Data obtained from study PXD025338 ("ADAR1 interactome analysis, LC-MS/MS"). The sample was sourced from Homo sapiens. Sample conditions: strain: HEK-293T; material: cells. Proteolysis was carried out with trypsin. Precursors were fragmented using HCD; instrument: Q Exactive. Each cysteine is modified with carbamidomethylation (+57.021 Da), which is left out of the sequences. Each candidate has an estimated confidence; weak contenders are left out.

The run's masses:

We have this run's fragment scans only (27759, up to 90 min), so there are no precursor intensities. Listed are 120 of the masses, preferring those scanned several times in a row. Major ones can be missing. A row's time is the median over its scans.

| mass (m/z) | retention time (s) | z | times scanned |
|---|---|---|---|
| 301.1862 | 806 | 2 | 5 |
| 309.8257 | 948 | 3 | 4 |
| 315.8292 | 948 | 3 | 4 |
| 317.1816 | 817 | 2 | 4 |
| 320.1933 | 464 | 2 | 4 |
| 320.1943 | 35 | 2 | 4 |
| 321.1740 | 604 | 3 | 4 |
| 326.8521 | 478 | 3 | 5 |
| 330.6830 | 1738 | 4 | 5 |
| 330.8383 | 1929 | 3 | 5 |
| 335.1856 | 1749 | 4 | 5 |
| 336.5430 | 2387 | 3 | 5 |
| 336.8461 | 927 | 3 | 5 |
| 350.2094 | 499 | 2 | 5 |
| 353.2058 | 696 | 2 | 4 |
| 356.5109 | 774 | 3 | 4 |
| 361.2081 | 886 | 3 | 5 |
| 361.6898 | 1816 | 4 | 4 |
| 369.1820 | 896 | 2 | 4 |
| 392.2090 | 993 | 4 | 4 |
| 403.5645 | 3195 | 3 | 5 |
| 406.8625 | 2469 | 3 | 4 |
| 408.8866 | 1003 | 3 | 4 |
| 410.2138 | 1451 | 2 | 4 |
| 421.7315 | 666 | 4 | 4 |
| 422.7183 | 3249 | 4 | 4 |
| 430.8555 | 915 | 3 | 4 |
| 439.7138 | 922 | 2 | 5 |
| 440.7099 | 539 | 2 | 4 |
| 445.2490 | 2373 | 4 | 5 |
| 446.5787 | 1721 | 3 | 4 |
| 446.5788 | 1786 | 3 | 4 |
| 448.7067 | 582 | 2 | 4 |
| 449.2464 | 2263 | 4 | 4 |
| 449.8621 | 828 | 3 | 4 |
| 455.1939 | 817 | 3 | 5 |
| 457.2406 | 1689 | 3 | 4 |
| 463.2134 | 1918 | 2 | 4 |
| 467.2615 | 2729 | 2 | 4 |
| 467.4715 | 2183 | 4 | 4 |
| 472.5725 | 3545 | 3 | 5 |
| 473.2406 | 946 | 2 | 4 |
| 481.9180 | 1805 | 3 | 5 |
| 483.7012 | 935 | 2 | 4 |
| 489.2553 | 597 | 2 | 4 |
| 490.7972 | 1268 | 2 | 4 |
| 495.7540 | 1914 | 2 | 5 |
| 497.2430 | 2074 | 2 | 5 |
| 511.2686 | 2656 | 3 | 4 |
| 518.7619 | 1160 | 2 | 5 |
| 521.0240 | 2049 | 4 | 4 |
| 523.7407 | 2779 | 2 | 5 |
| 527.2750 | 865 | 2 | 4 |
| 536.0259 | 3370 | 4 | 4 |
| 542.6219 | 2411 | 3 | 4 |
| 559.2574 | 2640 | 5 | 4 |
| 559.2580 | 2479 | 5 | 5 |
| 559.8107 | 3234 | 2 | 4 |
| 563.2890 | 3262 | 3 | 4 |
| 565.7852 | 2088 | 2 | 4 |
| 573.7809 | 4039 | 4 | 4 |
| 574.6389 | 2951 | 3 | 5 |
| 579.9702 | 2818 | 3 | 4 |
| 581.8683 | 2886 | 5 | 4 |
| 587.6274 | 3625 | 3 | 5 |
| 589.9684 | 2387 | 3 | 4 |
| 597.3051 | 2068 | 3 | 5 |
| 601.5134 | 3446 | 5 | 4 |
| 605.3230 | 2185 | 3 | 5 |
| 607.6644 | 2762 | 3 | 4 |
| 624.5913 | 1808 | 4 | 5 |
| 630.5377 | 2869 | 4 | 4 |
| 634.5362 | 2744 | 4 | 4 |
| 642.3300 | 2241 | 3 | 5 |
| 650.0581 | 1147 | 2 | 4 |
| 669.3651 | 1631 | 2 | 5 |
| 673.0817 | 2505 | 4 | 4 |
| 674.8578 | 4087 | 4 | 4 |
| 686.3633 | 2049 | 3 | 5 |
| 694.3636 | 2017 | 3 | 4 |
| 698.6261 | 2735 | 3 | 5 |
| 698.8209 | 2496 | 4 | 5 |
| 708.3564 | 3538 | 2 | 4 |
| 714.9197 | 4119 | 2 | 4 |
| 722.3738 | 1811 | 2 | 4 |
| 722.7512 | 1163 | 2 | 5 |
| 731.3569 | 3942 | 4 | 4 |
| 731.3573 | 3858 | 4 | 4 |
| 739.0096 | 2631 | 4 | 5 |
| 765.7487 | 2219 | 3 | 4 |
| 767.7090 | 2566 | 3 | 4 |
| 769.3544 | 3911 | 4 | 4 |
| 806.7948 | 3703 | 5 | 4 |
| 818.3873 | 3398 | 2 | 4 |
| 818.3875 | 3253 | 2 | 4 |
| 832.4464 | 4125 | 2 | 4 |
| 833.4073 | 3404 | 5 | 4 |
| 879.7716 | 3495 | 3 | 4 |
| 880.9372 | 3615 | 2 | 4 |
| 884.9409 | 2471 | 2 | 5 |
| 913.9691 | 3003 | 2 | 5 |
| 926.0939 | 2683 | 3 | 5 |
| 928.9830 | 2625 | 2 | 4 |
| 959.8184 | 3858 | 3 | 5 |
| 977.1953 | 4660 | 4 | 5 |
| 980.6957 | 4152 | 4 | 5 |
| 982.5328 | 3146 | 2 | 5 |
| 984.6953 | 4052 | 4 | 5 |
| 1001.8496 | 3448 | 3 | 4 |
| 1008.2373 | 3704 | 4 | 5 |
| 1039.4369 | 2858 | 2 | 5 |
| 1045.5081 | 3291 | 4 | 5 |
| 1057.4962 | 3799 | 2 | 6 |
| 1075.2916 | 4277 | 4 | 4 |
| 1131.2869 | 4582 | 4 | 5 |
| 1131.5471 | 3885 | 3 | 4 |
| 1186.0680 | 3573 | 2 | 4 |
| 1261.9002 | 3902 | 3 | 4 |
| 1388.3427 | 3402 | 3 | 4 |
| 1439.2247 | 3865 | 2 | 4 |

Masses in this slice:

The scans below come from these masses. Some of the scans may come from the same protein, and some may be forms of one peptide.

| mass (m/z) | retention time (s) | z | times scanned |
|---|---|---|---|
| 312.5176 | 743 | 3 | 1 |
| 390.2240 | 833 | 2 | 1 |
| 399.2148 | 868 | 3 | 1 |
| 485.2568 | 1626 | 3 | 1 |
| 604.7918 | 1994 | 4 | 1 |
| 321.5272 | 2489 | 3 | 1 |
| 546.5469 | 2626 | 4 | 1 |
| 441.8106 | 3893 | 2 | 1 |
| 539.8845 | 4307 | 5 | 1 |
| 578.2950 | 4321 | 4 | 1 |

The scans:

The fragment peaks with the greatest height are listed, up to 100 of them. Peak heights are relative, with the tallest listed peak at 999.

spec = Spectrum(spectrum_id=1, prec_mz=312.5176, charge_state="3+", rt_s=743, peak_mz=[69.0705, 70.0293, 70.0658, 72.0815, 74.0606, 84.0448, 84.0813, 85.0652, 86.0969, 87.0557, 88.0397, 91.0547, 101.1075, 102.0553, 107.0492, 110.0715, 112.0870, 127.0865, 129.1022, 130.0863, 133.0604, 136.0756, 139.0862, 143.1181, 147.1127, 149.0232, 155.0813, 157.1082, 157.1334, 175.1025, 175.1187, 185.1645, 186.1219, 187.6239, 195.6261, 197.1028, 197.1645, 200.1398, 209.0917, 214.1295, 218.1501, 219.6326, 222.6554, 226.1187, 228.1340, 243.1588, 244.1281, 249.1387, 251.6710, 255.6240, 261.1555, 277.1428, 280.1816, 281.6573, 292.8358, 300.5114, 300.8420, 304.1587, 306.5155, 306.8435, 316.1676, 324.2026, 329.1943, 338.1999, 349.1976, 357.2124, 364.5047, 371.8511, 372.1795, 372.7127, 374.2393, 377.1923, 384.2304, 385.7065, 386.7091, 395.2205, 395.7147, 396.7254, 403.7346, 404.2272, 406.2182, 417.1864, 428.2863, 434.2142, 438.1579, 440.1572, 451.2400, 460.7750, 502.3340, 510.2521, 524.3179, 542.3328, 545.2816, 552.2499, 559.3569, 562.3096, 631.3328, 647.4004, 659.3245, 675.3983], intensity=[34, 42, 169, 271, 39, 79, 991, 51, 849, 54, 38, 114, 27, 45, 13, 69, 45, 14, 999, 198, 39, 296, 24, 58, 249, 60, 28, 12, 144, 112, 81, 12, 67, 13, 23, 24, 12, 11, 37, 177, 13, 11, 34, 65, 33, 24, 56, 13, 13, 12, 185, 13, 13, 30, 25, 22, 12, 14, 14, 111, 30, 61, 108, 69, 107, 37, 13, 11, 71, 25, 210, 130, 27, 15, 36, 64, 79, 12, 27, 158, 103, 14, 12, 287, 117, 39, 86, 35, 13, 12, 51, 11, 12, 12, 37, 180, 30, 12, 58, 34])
Top hit: RGYGKINK, near certain
Protein: Large ribosomal subunit protein uL30 (RPL7, P18124)
Interpreted peaks: 147.1127 = y1 | 74.0606 = y1²⁺ | 261.1555 = y2 | 374.2393 = y3 | 187.6239 = y3²⁺ | 502.3340 = y4 | 251.6710 = y4²⁺ | 559.3569 = y5 | 280.1816 = y5²⁺ | 214.1295 = b2 | 377.1923 = b3 | 434.2142 = b4 | 562.3096 = b5 | 281.6573 = b5²⁺ | 675.3983 = b6 | 338.1999 = b6²⁺ | 395.2205 = b7²⁺ | 129.1022 = y1-H2O | 130.0863 = y1-NH3 | 244.1281 = y2-NH3 | 357.2124 = y3-NH3 | 243.1588 = y4-NH3²⁺ | 542.3328 = y5-NH3 | 197.1028 = b2-NH3 | 417.1864 = b4-NH3 | 545.2816 = b5-NH3 | 329.1943 = b6-H2O²⁺ | 386.7091 = b7-NH3²⁺ | 349.1976 = a3 | 406.2182 = a4 | 647.4004 = a6 | 306.5155 = precursor-H2O³⁺ | 306.8435 = precursor-NH3³⁺ | 186.1219 = internal GK | 200.1398 = internal IN-CO | 228.1340 = internal IN | 84.0813 = imm. K-NH3 | 86.0969 = imm. L/I | 87.0557 = imm. N | 101.1075 = imm. K | 112.0870 = imm. R-NH3 | 136.0756 = imm. Y

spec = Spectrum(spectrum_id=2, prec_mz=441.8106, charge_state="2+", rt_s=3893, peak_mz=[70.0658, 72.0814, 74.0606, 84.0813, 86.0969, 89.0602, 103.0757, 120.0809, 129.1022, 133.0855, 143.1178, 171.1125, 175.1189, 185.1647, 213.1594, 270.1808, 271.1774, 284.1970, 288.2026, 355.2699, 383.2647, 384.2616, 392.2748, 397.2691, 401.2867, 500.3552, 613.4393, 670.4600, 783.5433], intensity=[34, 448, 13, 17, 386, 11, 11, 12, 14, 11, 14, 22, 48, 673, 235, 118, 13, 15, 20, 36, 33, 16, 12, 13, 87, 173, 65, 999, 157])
Top hit: VLGLVLLR, near certain
Protein: Small nuclear ribonucleoprotein-associated proteins B and B' (SNRPB, P14678) (or a close relative)
Interpreted peaks: 175.1189 = y1 | 288.2026 = y2 | 401.2867 = y3 | 500.3552 = y4 | 613.4393 = y5 | 670.4600 = y6 | 783.5433 = y7 | 392.2748 = y7²⁺ | 213.1594 = b2 | 270.1808 = b3 | 383.2647 = b4 | 271.1774 = y2-NH3 | 384.2616 = y3-NH3 | 185.1647 = a2 | 355.2699 = a4 | 143.1178 = internal LG-CO | 171.1125 = internal LG | 284.1970 = internal LGL | 72.0814 = imm. V | 86.0969 = imm. L/I

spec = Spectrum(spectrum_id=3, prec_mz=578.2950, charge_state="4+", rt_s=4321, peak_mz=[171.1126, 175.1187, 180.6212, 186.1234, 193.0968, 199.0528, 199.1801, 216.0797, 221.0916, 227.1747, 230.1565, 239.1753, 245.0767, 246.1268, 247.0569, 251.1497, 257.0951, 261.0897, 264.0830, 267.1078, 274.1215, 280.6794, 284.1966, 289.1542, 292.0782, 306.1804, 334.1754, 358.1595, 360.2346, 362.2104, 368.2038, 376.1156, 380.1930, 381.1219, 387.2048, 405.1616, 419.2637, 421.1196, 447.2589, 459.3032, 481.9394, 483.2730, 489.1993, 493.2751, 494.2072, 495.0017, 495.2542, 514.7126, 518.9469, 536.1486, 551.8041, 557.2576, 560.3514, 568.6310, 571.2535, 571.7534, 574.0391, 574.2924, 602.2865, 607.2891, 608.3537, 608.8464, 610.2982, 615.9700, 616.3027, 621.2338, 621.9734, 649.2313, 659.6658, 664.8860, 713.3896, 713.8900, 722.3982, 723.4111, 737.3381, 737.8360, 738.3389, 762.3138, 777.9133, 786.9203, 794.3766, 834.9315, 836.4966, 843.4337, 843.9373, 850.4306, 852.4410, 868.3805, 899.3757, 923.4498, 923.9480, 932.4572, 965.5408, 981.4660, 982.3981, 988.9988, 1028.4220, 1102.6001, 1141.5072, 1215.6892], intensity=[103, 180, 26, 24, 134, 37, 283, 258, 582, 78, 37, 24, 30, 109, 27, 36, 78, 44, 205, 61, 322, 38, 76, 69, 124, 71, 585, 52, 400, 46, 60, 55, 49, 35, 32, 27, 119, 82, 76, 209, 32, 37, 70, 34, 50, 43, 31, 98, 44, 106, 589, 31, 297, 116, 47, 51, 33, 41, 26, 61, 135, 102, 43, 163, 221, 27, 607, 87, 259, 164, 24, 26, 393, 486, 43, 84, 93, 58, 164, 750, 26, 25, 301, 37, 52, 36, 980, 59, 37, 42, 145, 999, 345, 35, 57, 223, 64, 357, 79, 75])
Top hit: YGIICMEDLIHEIYTVGKR, near certain
Protein: Large ribosomal subunit protein uL30 (RPL7, P18124)
Interpreted peaks: 175.1187 = y1 | 360.2346 = y3 | 180.6212 = y3²⁺ | 459.3032 = y4 | 230.1565 = y4²⁺ | 560.3514 = y5 | 280.6794 = y5²⁺ | 723.4111 = y6 | 362.2104 = y6²⁺ | 836.4966 = y7 | 965.5408 = y8 | 483.2730 = y8²⁺ | 1102.6001 = y9 | 551.8041 = y9²⁺ | 368.2038 = y9³⁺ | 1215.6892 = y10 | 664.8860 = y11²⁺ | 722.3982 = y12²⁺ | 481.9394 = y12³⁺ | 786.9203 = y13²⁺ | 852.4410 = y14²⁺ | 568.6310 = y14³⁺ | 932.4572 = y15²⁺ | 621.9734 = y15³⁺ | 988.9988 = y16²⁺ | 659.6658 = y16³⁺ | 495.0017 = y16⁴⁺ | 221.0916 = b2 | 334.1754 = b3 | 447.2589 = b4 | 607.2891 = b5 | 982.3981 = b8 | 737.8360 = b12²⁺ | 794.3766 = b13²⁺ | 713.3896 = y12-H2O²⁺ | 713.8900 = y12-NH3²⁺ | 777.9133 = y13-H2O²⁺ | 843.4337 = y14-H2O²⁺ | 923.4498 = y15-H2O²⁺ | 923.9480 = y15-NH3²⁺ | 193.0968 = a2 | 306.1804 = a3 | 419.2637 = a4 | 574.0391 = precursor-NH3⁴⁺ | 171.1126 = internal GI | 186.1234 = internal GK | 199.1801 = internal II-CO | 227.1747 = internal II | 245.0767 = internal ED | 246.1268 = internal IC-CO | 251.1497 = internal IH | 261.0897 = internal ME | 264.0830 = internal CM-CO | 267.1078 = internal HE | 274.1215 = internal IC | 284.1966 = internal GII | 292.0782 = internal CM | 358.1595 = internal EDL | 376.1156 = internal MED | 380.1930 = internal IHE | 387.2048 = internal IIC | 405.1616 = internal ICM | 421.1196 = internal CME | 489.1993 = internal MEDL | 493.2751 = internal LIHE | 536.1486 = internal CMED | 495.2542 = y16⁴⁺+i | 574.2924 = precursor-NH3⁴⁺+i | 738.3389 = b12²⁺+i | 843.9373 = y14-H2O²⁺+i

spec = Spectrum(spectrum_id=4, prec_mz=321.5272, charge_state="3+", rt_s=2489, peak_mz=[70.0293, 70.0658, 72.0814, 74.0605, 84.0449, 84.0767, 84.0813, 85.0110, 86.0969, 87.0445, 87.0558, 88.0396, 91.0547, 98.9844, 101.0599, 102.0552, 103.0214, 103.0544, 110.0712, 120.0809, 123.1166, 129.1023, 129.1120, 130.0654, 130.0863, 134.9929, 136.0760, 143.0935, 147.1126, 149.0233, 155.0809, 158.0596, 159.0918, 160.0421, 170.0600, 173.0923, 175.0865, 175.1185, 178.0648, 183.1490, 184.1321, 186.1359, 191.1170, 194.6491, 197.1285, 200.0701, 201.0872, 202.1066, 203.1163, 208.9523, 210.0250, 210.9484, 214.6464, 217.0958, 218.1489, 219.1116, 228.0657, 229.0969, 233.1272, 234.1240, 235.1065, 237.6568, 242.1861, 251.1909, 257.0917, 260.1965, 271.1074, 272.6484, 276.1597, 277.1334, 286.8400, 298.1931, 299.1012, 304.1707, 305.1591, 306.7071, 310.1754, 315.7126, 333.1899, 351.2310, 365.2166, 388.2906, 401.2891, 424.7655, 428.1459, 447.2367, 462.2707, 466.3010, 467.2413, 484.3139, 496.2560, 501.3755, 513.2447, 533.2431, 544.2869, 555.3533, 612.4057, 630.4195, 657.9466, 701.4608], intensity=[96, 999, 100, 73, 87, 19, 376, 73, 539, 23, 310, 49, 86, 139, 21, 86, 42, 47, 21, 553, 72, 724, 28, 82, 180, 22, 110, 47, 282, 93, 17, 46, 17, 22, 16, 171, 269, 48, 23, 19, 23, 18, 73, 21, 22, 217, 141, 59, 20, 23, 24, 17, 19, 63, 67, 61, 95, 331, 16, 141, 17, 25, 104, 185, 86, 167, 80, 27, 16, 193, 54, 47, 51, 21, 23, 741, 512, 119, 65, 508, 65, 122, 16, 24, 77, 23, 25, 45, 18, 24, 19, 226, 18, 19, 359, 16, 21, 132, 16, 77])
Top hit: NFAELKIK, near certain
Protein: Large ribosomal subunit protein uL30 (RPL7, P18124)
Interpreted peaks: 147.1126 = y1 | 74.0605 = y1²⁺ | 260.1965 = y2 | 388.2906 = y3 | 194.6491 = y3²⁺ | 501.3755 = y4 | 251.1909 = y4²⁺ | 630.4195 = y5 | 315.7126 = y5²⁺ | 701.4608 = y6 | 351.2310 = y6²⁺ | 424.7655 = y7²⁺ | 129.1023 = y1-H2O | 130.0863 = y1-NH3 | 242.1861 = y2-H2O | 186.1359 = y3-NH3²⁺ | 612.4057 = y5-H2O | 306.7071 = y5-H2O²⁺ | 87.0558 = a1 | 234.1240 = a2 | 305.1591 = a3 | 484.3139 = internal ELKI | 84.0449 = imm. E-H2O | 84.0813 = imm. K-NH3 | 86.0969 = imm. L/I | 102.0552 = imm. E | 120.0809 = imm. F

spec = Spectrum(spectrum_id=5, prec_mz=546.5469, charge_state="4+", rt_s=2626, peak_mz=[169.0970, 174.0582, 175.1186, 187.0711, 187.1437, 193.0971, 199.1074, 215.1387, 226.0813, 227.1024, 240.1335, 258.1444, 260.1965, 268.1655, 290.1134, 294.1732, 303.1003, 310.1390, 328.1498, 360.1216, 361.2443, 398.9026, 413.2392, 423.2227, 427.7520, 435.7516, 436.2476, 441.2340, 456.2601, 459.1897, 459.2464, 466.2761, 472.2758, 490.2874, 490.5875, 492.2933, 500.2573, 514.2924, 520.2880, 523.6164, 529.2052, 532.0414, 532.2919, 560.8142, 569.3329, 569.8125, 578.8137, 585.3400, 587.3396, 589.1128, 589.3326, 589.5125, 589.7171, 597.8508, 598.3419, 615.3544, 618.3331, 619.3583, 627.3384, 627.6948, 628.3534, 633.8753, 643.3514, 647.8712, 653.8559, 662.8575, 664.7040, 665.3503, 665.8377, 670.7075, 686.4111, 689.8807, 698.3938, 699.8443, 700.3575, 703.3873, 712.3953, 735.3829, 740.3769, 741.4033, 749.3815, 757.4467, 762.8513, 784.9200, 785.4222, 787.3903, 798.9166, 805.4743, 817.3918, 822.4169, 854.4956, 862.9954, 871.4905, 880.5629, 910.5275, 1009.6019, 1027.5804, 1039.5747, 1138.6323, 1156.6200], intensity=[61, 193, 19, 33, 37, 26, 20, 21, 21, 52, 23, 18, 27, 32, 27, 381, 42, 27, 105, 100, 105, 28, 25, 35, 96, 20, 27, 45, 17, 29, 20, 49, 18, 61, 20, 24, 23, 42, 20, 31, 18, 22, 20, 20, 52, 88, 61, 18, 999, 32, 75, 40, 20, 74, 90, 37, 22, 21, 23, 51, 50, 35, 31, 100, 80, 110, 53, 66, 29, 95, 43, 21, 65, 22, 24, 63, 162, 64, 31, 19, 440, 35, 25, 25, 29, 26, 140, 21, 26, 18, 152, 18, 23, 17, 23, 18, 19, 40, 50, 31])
Top hit: DTGIARVPLAGAAGGPGIGRAAGR and a sodium ion in place of a proton (+21.982 Da), position not fixed by the fragments, long shot
Protein: Small nuclear ribonucleoprotein-associated proteins B and B' (SNRPB, P14678), if the peptide is right
Interpreted peaks: 175.1186 = y1 | 587.3396 = y6 | 294.1732 = y6²⁺ | 757.4467 = y8 | 854.4956 = y9 | 427.7520 = y9²⁺ | 456.2601 = y10²⁺ | 1039.5747 = y12 | 520.2880 = y12²⁺ | 735.3829 = b7 | 665.3503 = b15²⁺ | 798.9166 = b18²⁺ | 310.1390 = b6-NH3²⁺ | 500.2573 = b10-NH3²⁺ | 268.1655 = internal PGI

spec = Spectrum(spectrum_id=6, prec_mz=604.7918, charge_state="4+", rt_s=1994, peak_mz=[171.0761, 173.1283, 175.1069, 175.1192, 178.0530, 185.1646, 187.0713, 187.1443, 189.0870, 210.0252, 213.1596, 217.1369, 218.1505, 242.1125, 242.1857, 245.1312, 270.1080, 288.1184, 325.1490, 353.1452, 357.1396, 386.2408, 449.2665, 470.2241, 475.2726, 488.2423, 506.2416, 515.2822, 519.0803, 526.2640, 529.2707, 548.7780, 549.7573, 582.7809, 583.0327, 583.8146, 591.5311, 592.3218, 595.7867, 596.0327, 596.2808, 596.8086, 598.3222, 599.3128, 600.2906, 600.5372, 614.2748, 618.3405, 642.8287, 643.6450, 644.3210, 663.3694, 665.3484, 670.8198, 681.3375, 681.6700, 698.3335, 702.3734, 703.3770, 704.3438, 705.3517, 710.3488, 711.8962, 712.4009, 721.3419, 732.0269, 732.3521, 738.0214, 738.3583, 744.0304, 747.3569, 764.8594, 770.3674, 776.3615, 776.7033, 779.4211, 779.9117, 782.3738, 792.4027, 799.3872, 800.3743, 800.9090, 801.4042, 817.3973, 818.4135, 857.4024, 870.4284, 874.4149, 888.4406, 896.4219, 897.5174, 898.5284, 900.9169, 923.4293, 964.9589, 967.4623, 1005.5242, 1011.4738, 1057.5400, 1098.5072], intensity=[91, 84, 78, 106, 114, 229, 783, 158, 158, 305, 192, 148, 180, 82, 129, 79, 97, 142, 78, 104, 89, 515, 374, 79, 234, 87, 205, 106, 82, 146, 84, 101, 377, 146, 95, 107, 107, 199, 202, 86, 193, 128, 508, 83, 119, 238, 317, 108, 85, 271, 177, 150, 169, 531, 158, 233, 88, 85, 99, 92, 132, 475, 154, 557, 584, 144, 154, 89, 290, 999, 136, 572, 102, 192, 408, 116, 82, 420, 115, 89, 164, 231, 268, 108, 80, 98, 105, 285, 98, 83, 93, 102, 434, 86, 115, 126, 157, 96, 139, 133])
Top hit: ADTSLKSNASTLESHETEEPAAK, near certain
Protein: tRNA (adenine(58)-N(1))-methyltransferase non-catalytic subunit TRM6 (TRMT6, Q9UJA5)
Interpreted peaks: 218.1505 = y2 | 386.2408 = y4 | 515.2822 = y5 | 644.3210 = y6 | 874.4149 = y8 | 1011.4738 = y9 | 506.2416 = y9²⁺ | 1098.5072 = y10 | 549.7573 = y10²⁺ | 614.2748 = y11²⁺ | 670.8198 = y12²⁺ | 721.3419 = y13²⁺ | 764.8594 = y14²⁺ | 800.3743 = y15²⁺ | 857.4024 = y16²⁺ | 900.9169 = y17²⁺ | 964.9589 = y18²⁺ | 643.6450 = y18³⁺ | 681.3375 = y19³⁺ | 710.3488 = y20³⁺ | 744.0304 = y21³⁺ | 782.3738 = y22³⁺ | 187.0713 = b2 | 288.1184 = b3 | 817.3973 = b8 | 888.4406 = b9 | 270.1080 = b3-H2O | 357.1396 = b4-H2O | 470.2241 = b5-H2O | 598.3222 = b6-H2O | 799.3872 = b8-H2O | 870.4284 = b9-H2O | 600.2906 = precursor-H2O⁴⁺ | 600.5372 = precursor-NH3⁴⁺ | 171.0761 = internal TS-H2O | 189.0870 = internal TS | 242.1857 = internal LK | 681.6700 = y19³⁺+i

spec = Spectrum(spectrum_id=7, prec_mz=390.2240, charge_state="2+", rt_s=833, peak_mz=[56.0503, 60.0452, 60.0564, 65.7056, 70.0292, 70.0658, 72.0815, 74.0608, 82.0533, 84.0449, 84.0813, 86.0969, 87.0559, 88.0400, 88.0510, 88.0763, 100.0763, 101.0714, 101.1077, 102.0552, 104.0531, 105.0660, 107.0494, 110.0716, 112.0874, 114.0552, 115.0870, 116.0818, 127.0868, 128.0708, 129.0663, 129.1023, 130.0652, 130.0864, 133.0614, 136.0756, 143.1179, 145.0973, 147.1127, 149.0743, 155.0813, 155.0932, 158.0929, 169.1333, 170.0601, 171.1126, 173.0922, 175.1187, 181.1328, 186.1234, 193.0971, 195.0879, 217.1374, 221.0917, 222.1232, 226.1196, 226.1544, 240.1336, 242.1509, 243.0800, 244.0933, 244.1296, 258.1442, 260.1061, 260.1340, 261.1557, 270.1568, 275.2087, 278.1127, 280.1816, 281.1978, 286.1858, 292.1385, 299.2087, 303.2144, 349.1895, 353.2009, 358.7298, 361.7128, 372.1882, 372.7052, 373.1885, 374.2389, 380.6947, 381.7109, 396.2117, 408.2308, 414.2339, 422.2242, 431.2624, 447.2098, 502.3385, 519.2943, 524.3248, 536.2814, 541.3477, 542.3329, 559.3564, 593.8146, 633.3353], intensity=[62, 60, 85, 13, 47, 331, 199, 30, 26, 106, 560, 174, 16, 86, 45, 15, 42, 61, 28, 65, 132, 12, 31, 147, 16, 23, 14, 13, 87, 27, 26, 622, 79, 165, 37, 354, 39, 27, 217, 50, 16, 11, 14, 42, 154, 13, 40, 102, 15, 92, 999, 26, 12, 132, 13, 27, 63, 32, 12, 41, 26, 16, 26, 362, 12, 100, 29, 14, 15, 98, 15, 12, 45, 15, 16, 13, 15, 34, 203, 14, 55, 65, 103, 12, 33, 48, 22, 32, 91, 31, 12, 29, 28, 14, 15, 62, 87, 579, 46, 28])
Relative to scan 1, this peptide measures about 156.10 Da lighter. The peaks in common include scan 1's y1, y2, y3, y4, y5 and y5²⁺. Shifted by that mass: that scan's b3 to 221.0917 (b2 here), b4 to 278.1127 (b3 here), b6 to 519.2943 (b5 here).
Top hit: GYGKINK, near certain
Protein: Large ribosomal subunit protein uL30 (RPL7, P18124)
Interpreted peaks: 147.1127 = y1 | 261.1557 = y2 | 374.2389 = y3 | 502.3385 = y4 | 559.3564 = y5 | 280.1816 = y5²⁺ | 361.7128 = y6²⁺ | 221.0917 = b2 | 278.1127 = b3 | 519.2943 = b5 | 633.3353 = b6 | 129.1023 = y1-H2O | 130.0864 = y1-NH3 | 244.1296 = y2-NH3 | 542.3329 = y5-NH3 | 353.2009 = y6-NH3²⁺ | 260.1061 = b3-H2O | 193.0971 = a2 | 381.7109 = precursor-NH3²⁺ | 186.1234 = internal GK | 299.2087 = internal GKI | 349.1895 = internal YGK | 84.0813 = imm. K-NH3 | 86.0969 = imm. L/I | 87.0559 = imm. N | 101.1077 = imm. K | 136.0756 = imm. Y

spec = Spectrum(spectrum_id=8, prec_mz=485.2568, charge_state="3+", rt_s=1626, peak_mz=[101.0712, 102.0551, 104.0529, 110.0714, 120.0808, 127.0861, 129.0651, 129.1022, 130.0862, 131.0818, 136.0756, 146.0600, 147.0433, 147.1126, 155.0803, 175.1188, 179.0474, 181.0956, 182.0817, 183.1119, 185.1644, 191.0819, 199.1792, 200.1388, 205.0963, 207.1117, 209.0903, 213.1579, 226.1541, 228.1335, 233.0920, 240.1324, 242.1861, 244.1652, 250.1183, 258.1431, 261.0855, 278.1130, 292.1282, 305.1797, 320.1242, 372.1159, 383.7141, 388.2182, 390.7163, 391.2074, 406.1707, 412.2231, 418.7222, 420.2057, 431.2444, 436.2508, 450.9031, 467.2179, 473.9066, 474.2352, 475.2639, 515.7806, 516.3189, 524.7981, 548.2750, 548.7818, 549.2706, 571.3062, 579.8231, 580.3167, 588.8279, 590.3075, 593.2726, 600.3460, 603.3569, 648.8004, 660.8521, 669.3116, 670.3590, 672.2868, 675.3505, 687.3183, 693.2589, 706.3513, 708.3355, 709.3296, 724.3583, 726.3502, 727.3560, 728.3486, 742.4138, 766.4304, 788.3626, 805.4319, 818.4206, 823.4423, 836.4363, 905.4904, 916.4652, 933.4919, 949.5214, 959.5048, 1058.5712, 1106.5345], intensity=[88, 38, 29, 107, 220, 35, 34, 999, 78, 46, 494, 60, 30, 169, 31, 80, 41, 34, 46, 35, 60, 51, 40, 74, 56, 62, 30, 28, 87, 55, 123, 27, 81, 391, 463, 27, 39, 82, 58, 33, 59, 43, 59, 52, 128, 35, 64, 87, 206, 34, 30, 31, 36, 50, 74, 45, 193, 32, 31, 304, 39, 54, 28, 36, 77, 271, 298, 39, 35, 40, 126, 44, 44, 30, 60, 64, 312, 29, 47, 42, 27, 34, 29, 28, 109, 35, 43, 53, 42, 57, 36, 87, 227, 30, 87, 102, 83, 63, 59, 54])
Top hit: NYQVLPDRSHPK, near certain
Protein: tRNA (adenine(58)-N(1))-methyltransferase non-catalytic subunit TRM6 (TRMT6, Q9UJA5)
Interpreted peaks: 147.1126 = y1 | 244.1652 = y2 | 836.4363 = y7 | 418.7222 = y7²⁺ | 949.5214 = y8 | 475.2639 = y8²⁺ | 524.7981 = y9²⁺ | 588.8279 = y10²⁺ | 670.3590 = y11²⁺ | 278.1130 = b2 | 406.1707 = b3 | 129.1022 = y1-H2O | 130.0862 = y1-NH3 | 226.1541 = y2-H2O | 818.4206 = y7-H2O | 579.8231 = y10-H2O²⁺ | 580.3167 = y10-NH3²⁺ | 261.0855 = b2-NH3 | 250.1183 = a2 | 101.0712 = imm. Q | 110.0714 = imm. H | 136.0756 = imm. Y

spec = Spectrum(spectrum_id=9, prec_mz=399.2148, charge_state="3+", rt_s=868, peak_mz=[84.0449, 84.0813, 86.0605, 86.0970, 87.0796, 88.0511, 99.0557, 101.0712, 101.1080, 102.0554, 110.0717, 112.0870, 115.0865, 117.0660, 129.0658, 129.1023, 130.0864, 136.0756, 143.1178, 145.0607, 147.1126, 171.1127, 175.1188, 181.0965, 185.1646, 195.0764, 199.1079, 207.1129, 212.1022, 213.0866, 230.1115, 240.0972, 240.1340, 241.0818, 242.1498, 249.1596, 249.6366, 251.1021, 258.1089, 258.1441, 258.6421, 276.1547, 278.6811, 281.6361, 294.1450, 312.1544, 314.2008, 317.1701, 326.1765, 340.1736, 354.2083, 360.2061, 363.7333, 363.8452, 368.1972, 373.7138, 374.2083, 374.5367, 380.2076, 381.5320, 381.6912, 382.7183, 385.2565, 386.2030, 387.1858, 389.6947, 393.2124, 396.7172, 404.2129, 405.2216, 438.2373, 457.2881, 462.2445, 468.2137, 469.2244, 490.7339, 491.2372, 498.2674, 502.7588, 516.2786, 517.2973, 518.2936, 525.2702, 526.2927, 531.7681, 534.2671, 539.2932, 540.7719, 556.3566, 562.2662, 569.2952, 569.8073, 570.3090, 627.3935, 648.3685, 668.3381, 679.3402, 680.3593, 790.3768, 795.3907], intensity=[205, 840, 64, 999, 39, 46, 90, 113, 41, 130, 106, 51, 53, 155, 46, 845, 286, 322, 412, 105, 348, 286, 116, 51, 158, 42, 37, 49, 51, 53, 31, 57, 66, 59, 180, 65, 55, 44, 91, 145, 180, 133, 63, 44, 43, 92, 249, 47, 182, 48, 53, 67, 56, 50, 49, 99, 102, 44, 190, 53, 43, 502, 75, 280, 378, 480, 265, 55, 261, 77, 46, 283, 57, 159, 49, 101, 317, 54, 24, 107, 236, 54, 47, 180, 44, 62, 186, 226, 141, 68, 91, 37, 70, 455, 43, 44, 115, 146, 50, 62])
Top hit: GSKKDYIQEK, near certain
Protein: tRNA (adenine(58)-N(1))-methyltransferase non-catalytic subunit TRM6 (TRMT6, Q9UJA5)
Interpreted peaks: 147.1126 = y1 | 276.1547 = y2 | 404.2129 = y3 | 517.2973 = y4 | 680.3593 = y5 | 795.3907 = y6 | 462.2445 = y7²⁺ | 526.2927 = y8²⁺ | 569.8073 = y9²⁺ | 380.2076 = y9³⁺ | 145.0607 = b2 | 516.2786 = b5 | 258.6421 = b5²⁺ | 679.3402 = b6 | 340.1736 = b6²⁺ | 396.7172 = b7²⁺ | 525.2702 = b9²⁺ | 129.1023 = y1-H2O | 130.0864 = y1-NH3 | 258.1441 = y2-H2O | 386.2030 = y3-H2O | 387.1858 = y3-NH3 | 498.2674 = b5-H2O | 249.6366 = b5-H2O²⁺ | 117.0660 = a2 | 393.2124 = precursor-H2O³⁺ | 84.0449 = imm. E-H2O | 84.0813 = imm. K-NH3 | 86.0970 = imm. L/I | 101.0712 = imm. Q | 101.1080 = imm. K | 102.0554 = imm. E | 136.0756 = imm. Y

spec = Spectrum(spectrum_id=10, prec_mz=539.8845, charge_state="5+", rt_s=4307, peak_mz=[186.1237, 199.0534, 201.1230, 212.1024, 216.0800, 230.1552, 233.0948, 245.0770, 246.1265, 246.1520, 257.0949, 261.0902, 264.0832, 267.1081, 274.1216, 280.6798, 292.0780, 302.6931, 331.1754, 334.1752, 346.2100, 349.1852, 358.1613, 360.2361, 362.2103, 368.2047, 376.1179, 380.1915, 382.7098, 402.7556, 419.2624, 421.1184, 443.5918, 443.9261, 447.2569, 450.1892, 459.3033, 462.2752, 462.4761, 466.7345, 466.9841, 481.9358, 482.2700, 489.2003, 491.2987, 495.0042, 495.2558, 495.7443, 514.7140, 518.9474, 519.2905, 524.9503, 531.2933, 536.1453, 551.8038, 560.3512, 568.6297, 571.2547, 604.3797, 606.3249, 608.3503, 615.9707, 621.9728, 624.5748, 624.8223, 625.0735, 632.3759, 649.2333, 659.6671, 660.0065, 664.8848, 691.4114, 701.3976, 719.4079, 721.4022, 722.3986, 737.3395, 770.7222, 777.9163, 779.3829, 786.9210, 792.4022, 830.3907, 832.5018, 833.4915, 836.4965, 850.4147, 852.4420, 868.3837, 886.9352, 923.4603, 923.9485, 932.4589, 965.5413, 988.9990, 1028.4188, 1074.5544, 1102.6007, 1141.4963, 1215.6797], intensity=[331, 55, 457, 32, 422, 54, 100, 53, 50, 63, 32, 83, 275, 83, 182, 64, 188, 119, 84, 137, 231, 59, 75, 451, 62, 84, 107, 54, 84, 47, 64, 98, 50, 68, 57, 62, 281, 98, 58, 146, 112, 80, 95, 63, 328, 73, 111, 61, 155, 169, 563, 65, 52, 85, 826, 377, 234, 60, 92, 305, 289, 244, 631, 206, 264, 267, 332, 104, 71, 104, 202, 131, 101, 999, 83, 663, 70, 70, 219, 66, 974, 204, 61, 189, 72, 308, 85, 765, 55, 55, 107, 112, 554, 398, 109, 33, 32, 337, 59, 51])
Relative to scan 3, this peptide measures about 385.24 Da heavier. Shared peaks include scan 3's y12³⁺, y13²⁺, y14²⁺, y14³⁺, y15²⁺, y15³⁺, y16²⁺ and y16³⁺. Shifted by that mass: scan 3's b2 to 606.3249 (b6 here), b3 to 719.4079 (b7 here).
Top hit: SLGKYGIICMEDLIHEIYTVGKR, near certain
Protein: Large ribosomal subunit protein uL30 (RPL7, P18124)
Interpreted peaks: 360.2361 = y3 | 459.3033 = y4 | 230.1552 = y4²⁺ | 560.3512 = y5 | 280.6798 = y5²⁺ | 362.2103 = y6²⁺ | 836.4965 = y7 | 965.5413 = y8 | 1102.6007 = y9 | 551.8038 = y9²⁺ | 368.2047 = y9³⁺ | 1215.6797 = y10 | 608.3503 = y10²⁺ | 664.8848 = y11²⁺ | 443.5918 = y11³⁺ | 722.3986 = y12²⁺ | 481.9358 = y12³⁺ | 786.9210 = y13²⁺ | 524.9503 = y13³⁺ | 852.4420 = y14²⁺ | 568.6297 = y14³⁺ | 932.4589 = y15²⁺ | 621.9728 = y15³⁺ | 988.9990 = y16²⁺ | 659.6671 = y16³⁺ | 770.7222 = y19³⁺ | 201.1230 = b2 | 606.3249 = b6 | 719.4079 = b7 | 777.9163 = y13-H2O²⁺ | 923.4603 = y15-H2O²⁺ | 923.9485 = y15-NH3²⁺ | 531.2933 = b5-H2O | 701.3976 = b7-H2O | 691.4114 = a7 | 186.1237 = internal GK | 233.0948 = internal ME-CO | 245.0770 = internal ED | 246.1265 = internal IC-CO | 261.0902 = internal ME | 264.0832 = internal CM-CO | 267.1081 = internal HE | 274.1216 = internal IC | 292.0780 = internal CM | 334.1752 = internal YGI | 349.1852 = internal GKY | 358.1613 = internal EDL | 376.1179 = internal MED | 380.1915 = internal IHE | 421.1184 = internal CME | 447.2569 = internal YGII | 489.2003 = internal MEDL | 536.1453 = internal CMED | 443.9261 = y11³⁺+i | 482.2700 = y12³⁺+i | 660.0065 = y16³⁺+i

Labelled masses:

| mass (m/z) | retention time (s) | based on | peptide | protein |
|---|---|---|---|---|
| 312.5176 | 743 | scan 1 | RGYGKINK | RPL7 |
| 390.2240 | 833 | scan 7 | GYGKINK | RPL7 |
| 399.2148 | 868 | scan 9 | GSKKDYIQEK | TRMT6 |
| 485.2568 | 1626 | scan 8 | NYQVLPDRSHPK | TRMT6 |
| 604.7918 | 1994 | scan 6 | ADTSLKSNASTLESHETEEPAAK | TRMT6 |
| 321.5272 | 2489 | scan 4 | NFAELKIK | RPL7 |
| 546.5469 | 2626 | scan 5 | DTGIARVPLAGAAGGPGIGRAAGR, carrying a sodium ion in place of a proton (+21.982 Da) at an undetermined site (only a guess) | SNRPB, if the peptide is right |
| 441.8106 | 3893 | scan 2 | VLGLVLLR | SNRPB (or a close relative) |
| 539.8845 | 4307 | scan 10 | SLGKYGIICMEDLIHEIYTVGKR | RPL7 |
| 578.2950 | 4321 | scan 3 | YGIICMEDLIHEIYTVGKR | RPL7 |

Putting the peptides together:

- Scans 1, 3, 4, 7 and 10: 5 peptides of Large ribosomal subunit protein uL30 (RPL7, P18124). These scans cover residues 24-31, 157-164 and 178-200 of its 248 residues.
- Scans 6, 8 and 9: 3 peptides of tRNA (adenine(58)-N(1))-methyltransferase non-catalytic subunit TRM6 (TRMT6, Q9UJA5). These scans cover residues 337-346, 432-443 and 466-488 of its 497 residues.